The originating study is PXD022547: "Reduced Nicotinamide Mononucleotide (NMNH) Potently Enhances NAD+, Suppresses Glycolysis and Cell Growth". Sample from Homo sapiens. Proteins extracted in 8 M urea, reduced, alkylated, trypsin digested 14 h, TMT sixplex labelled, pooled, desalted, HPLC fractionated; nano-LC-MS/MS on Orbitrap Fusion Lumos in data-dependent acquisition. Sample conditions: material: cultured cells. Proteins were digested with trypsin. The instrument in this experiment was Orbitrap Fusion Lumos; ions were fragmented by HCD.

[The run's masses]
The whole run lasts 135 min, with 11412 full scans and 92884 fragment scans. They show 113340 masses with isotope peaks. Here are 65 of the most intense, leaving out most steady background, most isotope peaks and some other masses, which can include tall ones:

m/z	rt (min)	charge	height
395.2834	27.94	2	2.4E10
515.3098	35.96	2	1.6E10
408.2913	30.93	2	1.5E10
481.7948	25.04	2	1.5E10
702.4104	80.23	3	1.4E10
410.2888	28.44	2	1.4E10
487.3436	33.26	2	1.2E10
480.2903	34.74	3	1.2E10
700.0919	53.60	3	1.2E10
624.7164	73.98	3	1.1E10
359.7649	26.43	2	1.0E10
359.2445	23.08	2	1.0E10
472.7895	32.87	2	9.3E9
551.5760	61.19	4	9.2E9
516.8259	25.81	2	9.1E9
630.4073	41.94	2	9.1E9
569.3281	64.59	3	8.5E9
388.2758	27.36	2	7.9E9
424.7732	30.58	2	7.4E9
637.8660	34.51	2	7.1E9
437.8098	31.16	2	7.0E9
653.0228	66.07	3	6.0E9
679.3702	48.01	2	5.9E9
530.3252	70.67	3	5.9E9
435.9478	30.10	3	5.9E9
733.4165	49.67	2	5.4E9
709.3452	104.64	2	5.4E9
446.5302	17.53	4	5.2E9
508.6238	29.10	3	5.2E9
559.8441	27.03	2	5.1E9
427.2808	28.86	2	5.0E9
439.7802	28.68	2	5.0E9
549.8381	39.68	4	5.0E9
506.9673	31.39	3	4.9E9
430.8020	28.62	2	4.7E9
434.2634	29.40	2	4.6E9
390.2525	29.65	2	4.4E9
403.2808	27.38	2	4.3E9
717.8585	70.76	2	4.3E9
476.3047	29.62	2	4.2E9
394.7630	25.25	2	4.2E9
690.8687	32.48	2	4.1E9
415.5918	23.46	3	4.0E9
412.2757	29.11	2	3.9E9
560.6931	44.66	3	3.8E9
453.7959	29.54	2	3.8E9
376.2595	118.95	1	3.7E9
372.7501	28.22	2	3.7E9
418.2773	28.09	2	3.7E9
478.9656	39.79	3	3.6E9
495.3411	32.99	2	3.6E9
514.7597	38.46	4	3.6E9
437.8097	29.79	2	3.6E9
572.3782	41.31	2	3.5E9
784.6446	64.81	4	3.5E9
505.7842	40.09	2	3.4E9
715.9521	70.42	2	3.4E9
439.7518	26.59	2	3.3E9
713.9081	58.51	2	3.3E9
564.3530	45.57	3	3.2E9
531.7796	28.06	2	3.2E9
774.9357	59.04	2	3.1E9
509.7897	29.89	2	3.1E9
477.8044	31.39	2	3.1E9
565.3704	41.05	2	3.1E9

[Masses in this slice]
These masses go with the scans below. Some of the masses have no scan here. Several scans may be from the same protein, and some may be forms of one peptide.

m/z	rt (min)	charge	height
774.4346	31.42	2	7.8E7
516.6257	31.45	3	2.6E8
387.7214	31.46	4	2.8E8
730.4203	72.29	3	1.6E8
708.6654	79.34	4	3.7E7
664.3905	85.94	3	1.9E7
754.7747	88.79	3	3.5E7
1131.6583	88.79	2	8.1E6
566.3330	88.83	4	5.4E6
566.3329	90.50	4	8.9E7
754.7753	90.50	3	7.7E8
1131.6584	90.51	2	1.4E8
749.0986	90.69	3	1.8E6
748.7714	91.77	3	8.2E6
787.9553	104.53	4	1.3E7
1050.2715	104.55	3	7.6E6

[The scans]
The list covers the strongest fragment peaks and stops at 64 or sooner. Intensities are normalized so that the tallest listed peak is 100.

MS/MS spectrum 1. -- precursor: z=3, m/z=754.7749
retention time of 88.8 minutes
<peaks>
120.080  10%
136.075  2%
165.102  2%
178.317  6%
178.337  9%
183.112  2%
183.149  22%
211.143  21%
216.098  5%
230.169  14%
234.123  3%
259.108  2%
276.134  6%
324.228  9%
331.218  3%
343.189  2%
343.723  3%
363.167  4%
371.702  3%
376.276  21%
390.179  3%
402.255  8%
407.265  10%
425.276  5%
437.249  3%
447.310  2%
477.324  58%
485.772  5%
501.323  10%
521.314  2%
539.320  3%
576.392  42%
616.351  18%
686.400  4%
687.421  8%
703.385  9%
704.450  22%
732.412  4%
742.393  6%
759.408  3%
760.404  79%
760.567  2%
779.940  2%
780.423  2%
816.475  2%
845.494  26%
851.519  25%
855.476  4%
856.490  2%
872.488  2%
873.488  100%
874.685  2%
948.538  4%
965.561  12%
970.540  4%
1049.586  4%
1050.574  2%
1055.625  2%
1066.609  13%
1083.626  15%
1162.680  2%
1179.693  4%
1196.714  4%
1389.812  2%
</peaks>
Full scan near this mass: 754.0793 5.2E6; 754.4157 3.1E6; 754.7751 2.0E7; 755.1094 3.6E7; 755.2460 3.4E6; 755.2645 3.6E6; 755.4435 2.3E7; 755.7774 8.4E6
Hits:
1. (+229.16)-TAVDSGIPLLTNFQVTK(+229.16), probability 0.99
Matched peaks:
120.08	Imm-F
183.15	int. IP-CO
211.14	int. IP
216.10	int. TN
230.17	cleaved tag
276.13	int. FQ
324.23	int. IPL
331.22	b1
343.72	y4-H2O++
363.17	int. TNF
376.28	y1
390.18	int. NFQ
402.26	b2
425.28	int. PLLT
477.32	y2
501.32	b3
539.32	int. PLLTN
576.39	y3
616.35	b4
687.42	y4-NH3
703.39	b5
704.45	y4
732.41	a6
742.39	b6-H2O
760.40	b6
845.49	a7
851.52	y5
855.48	b7-H2O
872.49	y14-H2O++
873.49	b7
948.54	y6-NH3
965.56	y6
970.54	b8
1049.59	y7-NH3
1055.63	a9
1066.61	y7
1083.63	b9
1179.69	y8
1196.71	b10

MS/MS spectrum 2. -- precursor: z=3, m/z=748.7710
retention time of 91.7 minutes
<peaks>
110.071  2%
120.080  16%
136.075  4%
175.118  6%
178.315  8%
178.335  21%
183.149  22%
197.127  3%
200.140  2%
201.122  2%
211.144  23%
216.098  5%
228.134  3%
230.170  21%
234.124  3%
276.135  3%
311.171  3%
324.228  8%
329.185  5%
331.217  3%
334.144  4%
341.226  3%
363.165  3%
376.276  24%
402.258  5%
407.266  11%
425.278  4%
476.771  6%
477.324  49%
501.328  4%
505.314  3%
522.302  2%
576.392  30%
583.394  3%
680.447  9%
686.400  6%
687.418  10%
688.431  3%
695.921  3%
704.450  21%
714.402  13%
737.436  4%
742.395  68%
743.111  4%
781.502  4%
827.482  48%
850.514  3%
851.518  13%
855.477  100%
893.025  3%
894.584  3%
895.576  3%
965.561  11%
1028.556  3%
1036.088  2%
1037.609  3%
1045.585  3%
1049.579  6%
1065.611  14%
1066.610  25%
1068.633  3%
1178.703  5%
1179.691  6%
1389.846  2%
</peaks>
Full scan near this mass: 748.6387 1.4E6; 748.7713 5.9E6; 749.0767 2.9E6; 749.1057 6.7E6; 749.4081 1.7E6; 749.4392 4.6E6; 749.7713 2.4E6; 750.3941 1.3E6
Against scan 1, the neutral mass is about 18.01 Da lighter. Shared peaks include scan 1's y1, y2, y3, y4, y5, y6, y7 and y8. Shifted by that mass: scan 1's b6 to 742.40, b7 to 855.48, b9 to 1065.61, b10 to 1178.70.
Hits:
1. (+229.16)-TAVD(-18.01)SGIPLLTNFQVTK(+229.16), probability 0.60
2. (+229.16)-TAVDS(-18.01)GIPLLTNFQVTK(+229.16), probability 0.25
Same sequence; the site is what is uncertain.
Matched peaks (best match):
120.08	Imm-F
183.15	int. IP-CO
200.14	int. QV-CO
201.12	int. VT
211.14	int. IP
216.10	int. TN
228.13	int. QV
230.17	cleaved tag
276.14	int. FQ
311.17	int. LTN-H2O
324.23	int. IPL
329.19	int. LTN
331.22	b1
363.17	int. TNF
376.28	y1
402.26	b2
425.28	int. PLLT
477.32	y2
501.33	b3
576.39	y3
687.42	y4-NH3
704.45	y4
714.40	a6
742.40	b6
827.48	a7
851.52	y5
855.48	b7
965.56	y6
1049.58	y7-NH3
1065.61	b9
1066.61	y7
1178.70	b10
1179.69	y8

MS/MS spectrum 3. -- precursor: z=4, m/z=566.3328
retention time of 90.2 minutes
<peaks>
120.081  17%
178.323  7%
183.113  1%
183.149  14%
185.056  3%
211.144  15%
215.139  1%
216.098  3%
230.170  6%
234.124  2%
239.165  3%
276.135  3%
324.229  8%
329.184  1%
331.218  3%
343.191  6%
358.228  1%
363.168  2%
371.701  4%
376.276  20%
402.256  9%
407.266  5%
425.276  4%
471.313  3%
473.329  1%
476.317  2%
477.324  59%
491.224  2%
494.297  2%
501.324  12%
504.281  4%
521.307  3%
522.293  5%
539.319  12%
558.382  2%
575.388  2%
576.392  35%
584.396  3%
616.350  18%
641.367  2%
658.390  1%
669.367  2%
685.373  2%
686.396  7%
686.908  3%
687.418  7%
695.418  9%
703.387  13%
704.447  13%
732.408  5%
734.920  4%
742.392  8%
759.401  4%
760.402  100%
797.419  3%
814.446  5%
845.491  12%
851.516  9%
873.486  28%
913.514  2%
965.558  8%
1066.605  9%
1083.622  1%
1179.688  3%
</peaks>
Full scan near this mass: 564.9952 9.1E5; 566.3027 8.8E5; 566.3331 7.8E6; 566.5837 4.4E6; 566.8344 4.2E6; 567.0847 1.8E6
The same neutral mass as scan 1, at another charge. Shared peaks include that scan's y1, y2, y3, y4, y5, y6, y7 and y8.
Hits:
1. (+229.16)-TAVDSGIPLLTNFQVTK(+229.16), probability 0.99
Matched peaks:
120.08	Imm-F
183.15	int. IP-CO
211.14	int. IP
215.14	int. LT
216.10	int. TN
230.17	cleaved tag
239.17	y2++
276.14	int. FQ
324.23	int. IPL
329.18	int. LTN
331.22	b1
363.17	int. TNF
376.28	y1
402.26	b2
425.28	int. PLLT
473.33	a3
477.32	y2
491.22	int. TNFQ
501.32	b3
539.32	int. PLLTN
558.38	y3-H2O
576.39	y3
616.35	b4
685.37	b5-H2O
686.91	y10-NH3++
687.42	y4-NH3
695.42	y10++
703.39	b5
704.45	y4
732.41	a6
742.39	b6-H2O
760.40	b6
845.49	a7
851.52	y5
873.49	b7
965.56	y6
1066.61	y7
1083.62	b9
1179.69	y8

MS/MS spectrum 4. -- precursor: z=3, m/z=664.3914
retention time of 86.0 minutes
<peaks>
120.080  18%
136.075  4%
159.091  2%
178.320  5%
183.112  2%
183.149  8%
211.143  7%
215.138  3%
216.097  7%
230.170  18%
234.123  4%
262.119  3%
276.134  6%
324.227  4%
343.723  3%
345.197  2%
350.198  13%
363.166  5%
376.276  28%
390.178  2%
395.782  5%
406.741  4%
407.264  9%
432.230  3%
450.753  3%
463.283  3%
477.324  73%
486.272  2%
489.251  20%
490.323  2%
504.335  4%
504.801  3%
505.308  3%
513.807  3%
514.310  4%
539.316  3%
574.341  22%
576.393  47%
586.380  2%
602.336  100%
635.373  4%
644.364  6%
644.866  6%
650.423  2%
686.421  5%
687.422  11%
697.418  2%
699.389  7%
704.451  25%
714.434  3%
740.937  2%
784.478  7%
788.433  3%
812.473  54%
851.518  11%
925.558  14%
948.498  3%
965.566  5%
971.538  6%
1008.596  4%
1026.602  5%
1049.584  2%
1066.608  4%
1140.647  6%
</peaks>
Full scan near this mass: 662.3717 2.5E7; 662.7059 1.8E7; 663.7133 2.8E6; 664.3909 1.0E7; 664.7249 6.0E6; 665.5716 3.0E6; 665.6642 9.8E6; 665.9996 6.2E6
Against scan 3, the neutral mass is about 271.15 Da lighter. The peaks in common include scan 3's y1, y2, y3, y4, y5, y6 and y7. Shifted by that mass: that scan's b4 to 345.20 (b1 here), b5 to 432.23 (b2 here), b6 to 489.25 (b3 here), b7 to 602.34 (b4 here), b9 to 812.47 (b6 here).
Hits:
1. (+229.16)-DSGIPLLTNFQVTK(+229.16), probability 0.99
Matched peaks:
120.08	Imm-F
183.15	int. IP-CO
211.14	int. IP
215.14	int. LT
216.10	int. TN
230.17	cleaved tag
234.12	int. NF-CO
262.12	int. NF
276.13	int. FQ
324.23	int. IPL
343.72	y4-H2O++
345.20	b1
363.17	int. TNF
376.28	y1
390.18	int. NFQ
432.23	b2
477.32	y2
489.25	b3
539.32	int. PLLTN
574.34	a4
576.39	y3
602.34	b4
686.42	y10-H2O++
687.42	y4-NH3
699.39	b5
704.45	y4
784.48	a6
812.47	b6
851.52	y5
925.56	b7
965.57	y6
1008.60	b8-H2O
1026.60	b8
1049.58	y7-NH3
1066.61	y7
1140.65	b9

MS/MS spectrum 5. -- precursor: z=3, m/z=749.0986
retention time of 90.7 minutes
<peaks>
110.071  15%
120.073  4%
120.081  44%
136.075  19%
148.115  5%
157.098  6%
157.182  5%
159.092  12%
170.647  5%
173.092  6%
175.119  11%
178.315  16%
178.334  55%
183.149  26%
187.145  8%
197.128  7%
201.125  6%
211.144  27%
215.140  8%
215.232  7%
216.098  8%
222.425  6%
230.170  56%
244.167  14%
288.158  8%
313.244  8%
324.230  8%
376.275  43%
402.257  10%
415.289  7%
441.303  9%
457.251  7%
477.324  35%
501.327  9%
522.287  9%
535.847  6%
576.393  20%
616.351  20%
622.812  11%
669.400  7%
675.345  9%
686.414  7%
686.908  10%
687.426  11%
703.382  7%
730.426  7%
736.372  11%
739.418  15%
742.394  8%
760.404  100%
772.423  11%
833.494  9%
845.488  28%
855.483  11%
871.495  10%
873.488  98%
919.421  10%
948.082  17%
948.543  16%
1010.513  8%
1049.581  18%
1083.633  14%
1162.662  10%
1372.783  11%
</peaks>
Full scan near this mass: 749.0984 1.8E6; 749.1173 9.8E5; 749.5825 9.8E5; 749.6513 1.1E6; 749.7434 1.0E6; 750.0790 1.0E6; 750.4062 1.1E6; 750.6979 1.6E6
Hits:
1. (+229.16)-TAVDSGIPLLTN(-17.03)FQVTK(+229.16), probability 0.45
2. (+229.16)-TAVDSGIPLLTNFQ(-17.03)VTK(+229.16), probability 0.25
Same sequence; the site is what is uncertain.
Matched peaks (best match):
120.08	Imm-F
183.15	int. IP-CO
187.15	int. LT-CO
197.13	int. LT-H2O
201.13	int. VT
211.14	int. IP
215.14	int. LT
230.17	cleaved tag
324.23	int. IPL
376.28	y1
402.26	b2
477.32	y2
501.33	b3
576.39	y3
616.35	b4
686.91	y10++
687.43	y4-NH3
703.38	b5
742.39	b6-H2O
760.40	b6
845.49	a7
855.48	b7-H2O
873.49	b7
948.54	y6
1049.58	y7
1083.63	b9
1162.66	y8

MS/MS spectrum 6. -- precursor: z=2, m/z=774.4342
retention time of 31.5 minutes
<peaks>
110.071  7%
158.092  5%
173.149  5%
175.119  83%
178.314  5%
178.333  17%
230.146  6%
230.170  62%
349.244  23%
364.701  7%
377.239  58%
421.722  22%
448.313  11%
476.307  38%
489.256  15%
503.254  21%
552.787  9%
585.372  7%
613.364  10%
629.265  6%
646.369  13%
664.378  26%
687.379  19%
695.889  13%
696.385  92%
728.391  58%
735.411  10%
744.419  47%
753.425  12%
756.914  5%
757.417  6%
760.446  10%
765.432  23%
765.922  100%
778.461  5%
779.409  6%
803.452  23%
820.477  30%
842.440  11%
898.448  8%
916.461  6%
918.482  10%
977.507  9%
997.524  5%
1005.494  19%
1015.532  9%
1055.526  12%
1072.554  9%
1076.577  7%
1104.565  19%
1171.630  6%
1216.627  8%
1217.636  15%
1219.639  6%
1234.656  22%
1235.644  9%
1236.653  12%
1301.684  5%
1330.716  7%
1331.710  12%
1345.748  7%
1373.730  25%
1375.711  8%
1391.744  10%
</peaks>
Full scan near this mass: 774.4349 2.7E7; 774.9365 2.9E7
Hits:
1. (+229.16)-FVHDNYVIRR, probability 0.99
Matched peaks:
110.07	Imm-H
158.09	y1-NH3
175.12	y1
230.17	cleaved tag
349.24	a1
377.24	b1
421.72	b5++
448.31	a2
476.31	b2
503.25	b6++
552.79	b7++
585.37	a3
613.36	b3
687.38	b9++
728.39	b4
765.43	precursor-H2O++
765.92	precursor-NH3++
803.45	y6-NH3
820.48	y6
842.44	b5
918.48	y7-NH3
977.51	a6
1005.49	b6
1055.53	y8-NH3
1072.55	y8
1076.58	a7
1104.57	b7
1171.63	y9
1217.64	b8
1345.75	a9
1373.73	b9

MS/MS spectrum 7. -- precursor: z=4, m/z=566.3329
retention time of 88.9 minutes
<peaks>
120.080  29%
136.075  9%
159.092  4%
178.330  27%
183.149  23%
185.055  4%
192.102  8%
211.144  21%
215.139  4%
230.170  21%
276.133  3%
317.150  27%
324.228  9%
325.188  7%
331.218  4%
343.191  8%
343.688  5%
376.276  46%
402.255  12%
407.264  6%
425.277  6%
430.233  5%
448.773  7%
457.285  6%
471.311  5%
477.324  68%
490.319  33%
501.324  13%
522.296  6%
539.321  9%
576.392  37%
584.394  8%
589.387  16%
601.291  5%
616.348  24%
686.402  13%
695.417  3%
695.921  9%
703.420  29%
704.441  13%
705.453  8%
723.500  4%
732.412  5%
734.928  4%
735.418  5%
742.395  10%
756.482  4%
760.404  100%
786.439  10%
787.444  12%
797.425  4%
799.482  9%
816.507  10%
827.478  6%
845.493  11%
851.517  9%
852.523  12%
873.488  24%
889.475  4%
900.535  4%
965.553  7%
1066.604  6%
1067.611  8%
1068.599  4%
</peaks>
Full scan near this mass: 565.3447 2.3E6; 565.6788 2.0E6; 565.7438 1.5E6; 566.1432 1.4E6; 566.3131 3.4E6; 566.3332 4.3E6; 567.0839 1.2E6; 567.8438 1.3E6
The same neutral mass as scan 1, in a different charge state and at about the same time. The peaks in common include scan 1's b6, b7, y1, y2, y3, y5, y6 and y7.
Hits:
1. (+229.16)-TAVDSGIPLLTNFQVTK(+229.16), probability 0.99
Matched peaks:
120.08	Imm-F
183.15	int. IP-CO
211.14	int. IP
215.14	int. LT
230.17	cleaved tag
276.13	int. FQ
324.23	int. IPL
331.22	b1
376.28	y1
402.26	b2
425.28	int. PLLT
477.32	y2
501.32	b3
539.32	int. PLLTN
576.39	y3
616.35	b4
695.42	y10++
732.41	a6
742.40	b6-H2O
760.40	b6
845.49	a7
851.52	y5
873.49	b7
965.55	y6
1066.60	y7

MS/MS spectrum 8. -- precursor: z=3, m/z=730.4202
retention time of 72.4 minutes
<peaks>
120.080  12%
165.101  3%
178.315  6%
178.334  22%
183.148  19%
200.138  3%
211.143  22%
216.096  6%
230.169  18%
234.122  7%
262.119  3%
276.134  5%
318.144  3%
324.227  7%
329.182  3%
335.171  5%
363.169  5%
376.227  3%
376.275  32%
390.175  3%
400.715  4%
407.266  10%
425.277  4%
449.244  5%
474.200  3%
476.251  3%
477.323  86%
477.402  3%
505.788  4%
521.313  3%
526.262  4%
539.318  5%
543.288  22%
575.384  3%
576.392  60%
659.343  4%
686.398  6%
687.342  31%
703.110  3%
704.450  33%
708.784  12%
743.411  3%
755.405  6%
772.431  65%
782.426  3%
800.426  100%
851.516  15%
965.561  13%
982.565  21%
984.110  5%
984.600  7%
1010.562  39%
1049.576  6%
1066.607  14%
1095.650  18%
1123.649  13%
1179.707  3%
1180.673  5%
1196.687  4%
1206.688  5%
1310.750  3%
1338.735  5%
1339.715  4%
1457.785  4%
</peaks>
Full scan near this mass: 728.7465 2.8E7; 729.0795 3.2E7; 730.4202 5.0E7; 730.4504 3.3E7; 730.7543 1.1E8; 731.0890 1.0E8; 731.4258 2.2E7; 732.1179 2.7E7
Compared with scan 3, the neutral mass is about 73.06 Da lighter. The peaks in common include that scan's y1, y2, y3, y4, y5, y6 and y7. Shifted by that mass: scan 3's b4 to 543.29 (b5 here), b6 to 687.34 (b7 here), b7 to 800.43 (b8 here), b9 to 1010.56 (b10 here).
Hits:
1. RTAVDSGIPLLTNFQVTK(+229.16), probability 0.99
Matched peaks:
120.08	Imm-F
165.10	b3++
183.15	int. IP-CO
211.14	int. IP
216.10	int. TN
230.17	cleaved tag
234.12	int. NF-CO
262.12	int. NF
276.13	int. FQ
324.23	int. IPL
329.18	int. LTN
335.17	b7-H2O++
363.17	int. TNF
376.28	y1
390.18	int. NFQ
400.72	b8++
425.28	int. PLLT
449.24	b9++
476.25	int. LTNF
477.32	y2
505.79	b10++
526.26	b5-NH3
539.32	int. PLLTN
543.29	b5
576.39	y3
659.34	a7
687.34	b7
704.45	y4
743.41	b14++
772.43	a8
800.43	b8
851.52	y5
965.56	y6
982.57	a10
1010.56	b10
1049.58	y7-NH3
1066.61	y7
1095.65	a11
1123.65	b11
1206.69	b12-H2O
1310.75	a13
1338.74	b13

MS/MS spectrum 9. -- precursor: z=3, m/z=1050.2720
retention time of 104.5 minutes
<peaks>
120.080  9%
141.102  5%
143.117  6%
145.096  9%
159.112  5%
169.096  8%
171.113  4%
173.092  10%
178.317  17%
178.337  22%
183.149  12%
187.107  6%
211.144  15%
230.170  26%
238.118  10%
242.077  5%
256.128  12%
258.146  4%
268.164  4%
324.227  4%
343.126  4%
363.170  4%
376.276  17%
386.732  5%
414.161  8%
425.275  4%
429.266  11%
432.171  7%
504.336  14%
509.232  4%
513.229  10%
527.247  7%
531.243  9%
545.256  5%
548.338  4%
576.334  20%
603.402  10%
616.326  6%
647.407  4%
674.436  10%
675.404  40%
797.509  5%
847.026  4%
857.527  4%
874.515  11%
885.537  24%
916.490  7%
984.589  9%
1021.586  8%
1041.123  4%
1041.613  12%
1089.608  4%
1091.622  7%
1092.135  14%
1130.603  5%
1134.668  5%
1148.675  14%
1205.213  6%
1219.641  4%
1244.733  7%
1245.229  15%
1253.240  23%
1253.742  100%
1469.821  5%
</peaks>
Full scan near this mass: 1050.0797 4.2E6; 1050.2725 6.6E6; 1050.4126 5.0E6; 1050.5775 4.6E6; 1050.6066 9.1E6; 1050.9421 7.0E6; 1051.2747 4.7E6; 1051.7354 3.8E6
Hits:
1. TAVDSGIPLLTNFQVTK(+229.16)LFAEAVQK(+229.16), probability 0.99
Matched peaks:
120.08	Imm-F
145.10	a2
173.09	b2
230.17	cleaved tag
258.15	int. SGI
268.16	int. GIP
324.23	int. IPL
376.28	y1
425.28	int. PLLT
504.34	y2
513.23	b6-H2O
531.24	b6
603.40	y3
674.44	y4
874.52	y6
1021.59	y7
1041.12	y14++
1091.62	y15++
1134.67	y8
1244.73	y18-NH3++
1245.23	y18-NH3++ isotope
1253.24	y18++

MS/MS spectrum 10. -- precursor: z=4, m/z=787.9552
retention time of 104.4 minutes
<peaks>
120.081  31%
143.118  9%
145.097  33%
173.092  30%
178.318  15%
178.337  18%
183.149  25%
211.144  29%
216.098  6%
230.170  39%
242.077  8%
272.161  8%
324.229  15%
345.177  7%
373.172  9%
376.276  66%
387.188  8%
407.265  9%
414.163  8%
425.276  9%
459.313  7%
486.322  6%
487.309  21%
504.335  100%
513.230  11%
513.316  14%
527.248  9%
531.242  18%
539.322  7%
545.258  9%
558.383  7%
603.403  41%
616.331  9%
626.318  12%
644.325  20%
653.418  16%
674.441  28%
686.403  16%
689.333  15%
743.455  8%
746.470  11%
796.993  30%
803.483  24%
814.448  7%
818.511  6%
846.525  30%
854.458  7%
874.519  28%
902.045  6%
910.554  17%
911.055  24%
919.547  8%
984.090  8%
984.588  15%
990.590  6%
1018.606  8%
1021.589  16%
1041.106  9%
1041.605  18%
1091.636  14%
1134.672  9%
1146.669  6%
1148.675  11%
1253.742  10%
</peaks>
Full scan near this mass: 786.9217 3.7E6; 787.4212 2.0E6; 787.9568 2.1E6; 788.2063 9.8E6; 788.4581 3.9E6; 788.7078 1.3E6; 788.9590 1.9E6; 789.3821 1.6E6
The same neutral mass as scan 9, in a different charge state and at about the same time. Shared peaks include scan 9's y2, y3, y4, y6, y7, y8, y14++ and y15++.
Hits:
1. TAVDSGIPLLTNFQVTK(+229.16)LFAEAVQK(+229.16), probability 0.99
Matched peaks:
120.08	Imm-F
145.10	a2
173.09	b2
183.15	int. IP-CO
211.14	int. IP
216.10	int. TN
230.17	cleaved tag
272.16	b3
324.23	int. IPL
373.17	int. AVDS
376.28	y1
387.19	b4
425.28	int. PLLT
459.31	int. TK(+229.16)
486.32	y2-H2O
487.31	y2-NH3
504.34	y2
513.23	b6-H2O
531.24	b6
539.32	int. PLLTN
558.38	int. VTK(+229.16)
603.40	y3
616.33	a7
626.32	b7-H2O
644.33	b7
674.44	y4
746.47	y9++
796.99	y10++
803.48	y5
846.53	y11++
854.46	b9
874.52	y6
902.05	y12-NH3++
910.55	y12++
911.06	y12++ isotope
984.09	y13++
984.59	y13++ isotope
1021.59	y7
1041.11	y14++
1041.61	y14++ isotope
1091.64	y15++
1134.67	y8

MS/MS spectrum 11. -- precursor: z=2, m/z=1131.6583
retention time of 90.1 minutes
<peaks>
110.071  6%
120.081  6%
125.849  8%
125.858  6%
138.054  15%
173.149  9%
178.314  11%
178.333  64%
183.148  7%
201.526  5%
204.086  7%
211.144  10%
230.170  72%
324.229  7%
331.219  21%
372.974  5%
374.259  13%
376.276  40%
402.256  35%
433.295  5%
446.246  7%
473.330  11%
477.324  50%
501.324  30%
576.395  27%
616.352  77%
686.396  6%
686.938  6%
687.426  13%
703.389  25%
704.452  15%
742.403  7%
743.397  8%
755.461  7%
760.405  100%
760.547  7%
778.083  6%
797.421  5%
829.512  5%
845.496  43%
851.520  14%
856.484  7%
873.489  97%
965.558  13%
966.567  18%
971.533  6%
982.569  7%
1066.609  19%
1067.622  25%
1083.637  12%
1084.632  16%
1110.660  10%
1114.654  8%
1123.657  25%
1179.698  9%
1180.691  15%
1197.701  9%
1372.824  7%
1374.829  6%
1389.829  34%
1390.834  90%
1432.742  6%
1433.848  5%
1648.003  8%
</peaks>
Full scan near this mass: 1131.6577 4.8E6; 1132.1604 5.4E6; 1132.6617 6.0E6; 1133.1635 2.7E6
Same neutral mass as scan 3, at another charge and at about the same time. The peaks in common include that scan's y1, y2, y3, y4, y5, y6, y7 and y8.
Hits:
1. (+229.16)-TAVDSGIPLLTNFQVTK(+229.16), probability 0.99
Matched peaks:
120.08	Imm-F
183.15	int. IP-CO
211.14	int. IP
230.17	cleaved tag
324.23	int. IPL
331.22	b1
374.26	a2
376.28	y1
402.26	b2
473.33	a3
477.32	y2
501.32	b3
576.40	y3
616.35	b4
687.43	y4-NH3
703.39	b5
704.45	y4
760.41	b6
845.50	a7
851.52	y5
873.49	b7
965.56	y6
1066.61	y7
1067.62	y7 isotope
1083.64	b9
1084.63	b9 isotope
1179.70	y8
1389.83	y10

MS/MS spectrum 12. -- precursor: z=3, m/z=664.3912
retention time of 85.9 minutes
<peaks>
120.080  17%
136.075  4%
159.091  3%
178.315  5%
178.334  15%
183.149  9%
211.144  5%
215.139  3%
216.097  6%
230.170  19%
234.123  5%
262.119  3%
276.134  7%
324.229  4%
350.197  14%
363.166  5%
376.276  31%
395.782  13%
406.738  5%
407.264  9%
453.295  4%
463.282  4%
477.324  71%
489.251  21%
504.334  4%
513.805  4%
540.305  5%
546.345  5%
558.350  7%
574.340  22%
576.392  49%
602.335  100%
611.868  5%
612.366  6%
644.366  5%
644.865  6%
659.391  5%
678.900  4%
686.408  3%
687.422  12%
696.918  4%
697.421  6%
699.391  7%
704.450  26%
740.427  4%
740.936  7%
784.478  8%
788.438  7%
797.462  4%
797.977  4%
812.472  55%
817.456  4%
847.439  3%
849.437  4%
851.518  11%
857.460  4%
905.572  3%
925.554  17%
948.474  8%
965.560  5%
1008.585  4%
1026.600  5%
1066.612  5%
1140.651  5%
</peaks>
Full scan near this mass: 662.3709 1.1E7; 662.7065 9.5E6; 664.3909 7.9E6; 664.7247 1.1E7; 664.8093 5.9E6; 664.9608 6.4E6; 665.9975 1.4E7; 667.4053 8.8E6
The same precursor as scan 4 and at about the same time. Shared peaks include scan 4's b9, y1, y2, y3, y4, y5, y6 and y7.
Hits:
1. (+229.16)-DSGIPLLTNFQVTK(+229.16), probability 0.99
Matched peaks:
120.08	Imm-F
183.15	int. IP-CO
211.14	int. IP
215.14	int. LT
216.10	int. TN
230.17	cleaved tag
234.12	int. NF-CO
262.12	int. NF
276.13	int. FQ
324.23	int. IPL
363.17	int. TNF
376.28	y1
477.32	y2
489.25	b3
574.34	a4
576.39	y3
602.34	b4
686.41	y10-H2O++
687.42	y4-NH3
699.39	b5
704.45	y4
784.48	a6
812.47	b6
851.52	y5
925.55	b7
965.56	y6
1008.59	b8-H2O
1026.60	b8
1066.61	y7
1140.65	b9

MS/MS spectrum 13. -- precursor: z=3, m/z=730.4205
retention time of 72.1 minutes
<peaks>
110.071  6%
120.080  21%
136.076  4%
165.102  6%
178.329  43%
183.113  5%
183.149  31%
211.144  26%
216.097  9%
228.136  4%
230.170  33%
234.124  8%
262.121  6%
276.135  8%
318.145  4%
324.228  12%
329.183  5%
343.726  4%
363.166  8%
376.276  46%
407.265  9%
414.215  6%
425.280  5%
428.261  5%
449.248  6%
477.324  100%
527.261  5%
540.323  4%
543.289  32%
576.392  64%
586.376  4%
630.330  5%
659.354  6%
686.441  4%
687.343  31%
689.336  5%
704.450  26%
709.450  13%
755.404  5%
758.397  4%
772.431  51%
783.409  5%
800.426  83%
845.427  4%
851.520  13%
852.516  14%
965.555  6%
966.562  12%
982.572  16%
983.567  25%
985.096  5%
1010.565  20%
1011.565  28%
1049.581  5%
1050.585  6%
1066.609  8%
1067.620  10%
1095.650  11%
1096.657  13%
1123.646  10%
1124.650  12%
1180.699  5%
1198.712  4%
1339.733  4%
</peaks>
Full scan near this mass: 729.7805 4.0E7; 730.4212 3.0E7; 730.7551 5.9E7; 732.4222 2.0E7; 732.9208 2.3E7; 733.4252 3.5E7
The same precursor as scan 8 and at about the same time. Shared peaks include that scan's b11, y1, y2, y3, y4, y5, y6 and y7.
Hits:
1. RTAVDSGIPLLTNFQVTK(+229.16), probability 0.99
Matched peaks:
120.08	Imm-F
165.10	b3++
183.15	int. IP-CO
211.14	int. IP
216.10	int. TN
228.14	int. QV
230.17	cleaved tag
234.12	int. NF-CO
262.12	int. NF
276.14	int. FQ
324.23	int. IPL
329.18	int. LTN
343.73	y4-H2O++
363.17	int. TNF
376.28	y1
428.26	b4
449.25	b9++
477.32	y2
543.29	b5
576.39	y3
686.44	y4-H2O
687.34	b7
704.45	y4
772.43	a8
800.43	b8
851.52	y5
852.52	y5 isotope
965.56	y6
966.56	y16++
982.57	a10
1010.57	b10
1049.58	y7-NH3
1050.59	y7-NH3 isotope
1066.61	y7
1095.65	a11
1096.66	a11 isotope
1123.65	b11
1124.65	b11 isotope

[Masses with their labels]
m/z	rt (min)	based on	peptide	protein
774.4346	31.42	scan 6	(+229.16)-FVHDNYVIRR	CPS1
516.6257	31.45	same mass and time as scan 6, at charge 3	(+229.16)-FVHDNYVIRR	CPS1
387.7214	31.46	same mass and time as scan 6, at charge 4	(+229.16)-FVHDNYVIRR	CPS1
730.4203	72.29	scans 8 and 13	RTAVDSGIPLLTNFQVTK(+229.16)	CPS1
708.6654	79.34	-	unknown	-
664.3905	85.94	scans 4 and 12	(+229.16)-DSGIPLLTNFQVTK(+229.16)	CPS1
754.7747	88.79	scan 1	(+229.16)-TAVDSGIPLLTNFQVTK(+229.16)	CPS1
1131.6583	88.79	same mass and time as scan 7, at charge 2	(+229.16)-TAVDSGIPLLTNFQVTK(+229.16)	CPS1
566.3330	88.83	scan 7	(+229.16)-TAVDSGIPLLTNFQVTK(+229.16)	CPS1
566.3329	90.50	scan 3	(+229.16)-TAVDSGIPLLTNFQVTK(+229.16)	CPS1
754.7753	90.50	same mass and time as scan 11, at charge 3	(+229.16)-TAVDSGIPLLTNFQVTK(+229.16)	CPS1
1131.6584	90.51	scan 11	(+229.16)-TAVDSGIPLLTNFQVTK(+229.16)	CPS1
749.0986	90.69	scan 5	(+229.16)-TAVDSGIPLLTN(-17.03)FQVTK(+229.16) (only a guess)	CPS1, if the peptide is right
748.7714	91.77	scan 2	(+229.16)-TAVD(-18.01)SGIPLLTNFQVTK(+229.16) (site uncertain)	CPS1
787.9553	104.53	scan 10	TAVDSGIPLLTNFQVTK(+229.16)LFAEAVQK(+229.16)	CPS1
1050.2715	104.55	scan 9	TAVDSGIPLLTNFQVTK(+229.16)LFAEAVQK(+229.16)	CPS1

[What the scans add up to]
- Scans 1, 2, 3, 4, 6, 7, 8, 9, 10, 11, 12 and 13: 5 peptides of Carbamoyl-phosphate synthase [ammonia], mitochondrial (CPS1, P31327). These scans cover residues 1445-1479 of its 1500 residues. Scan 5 may belong here too.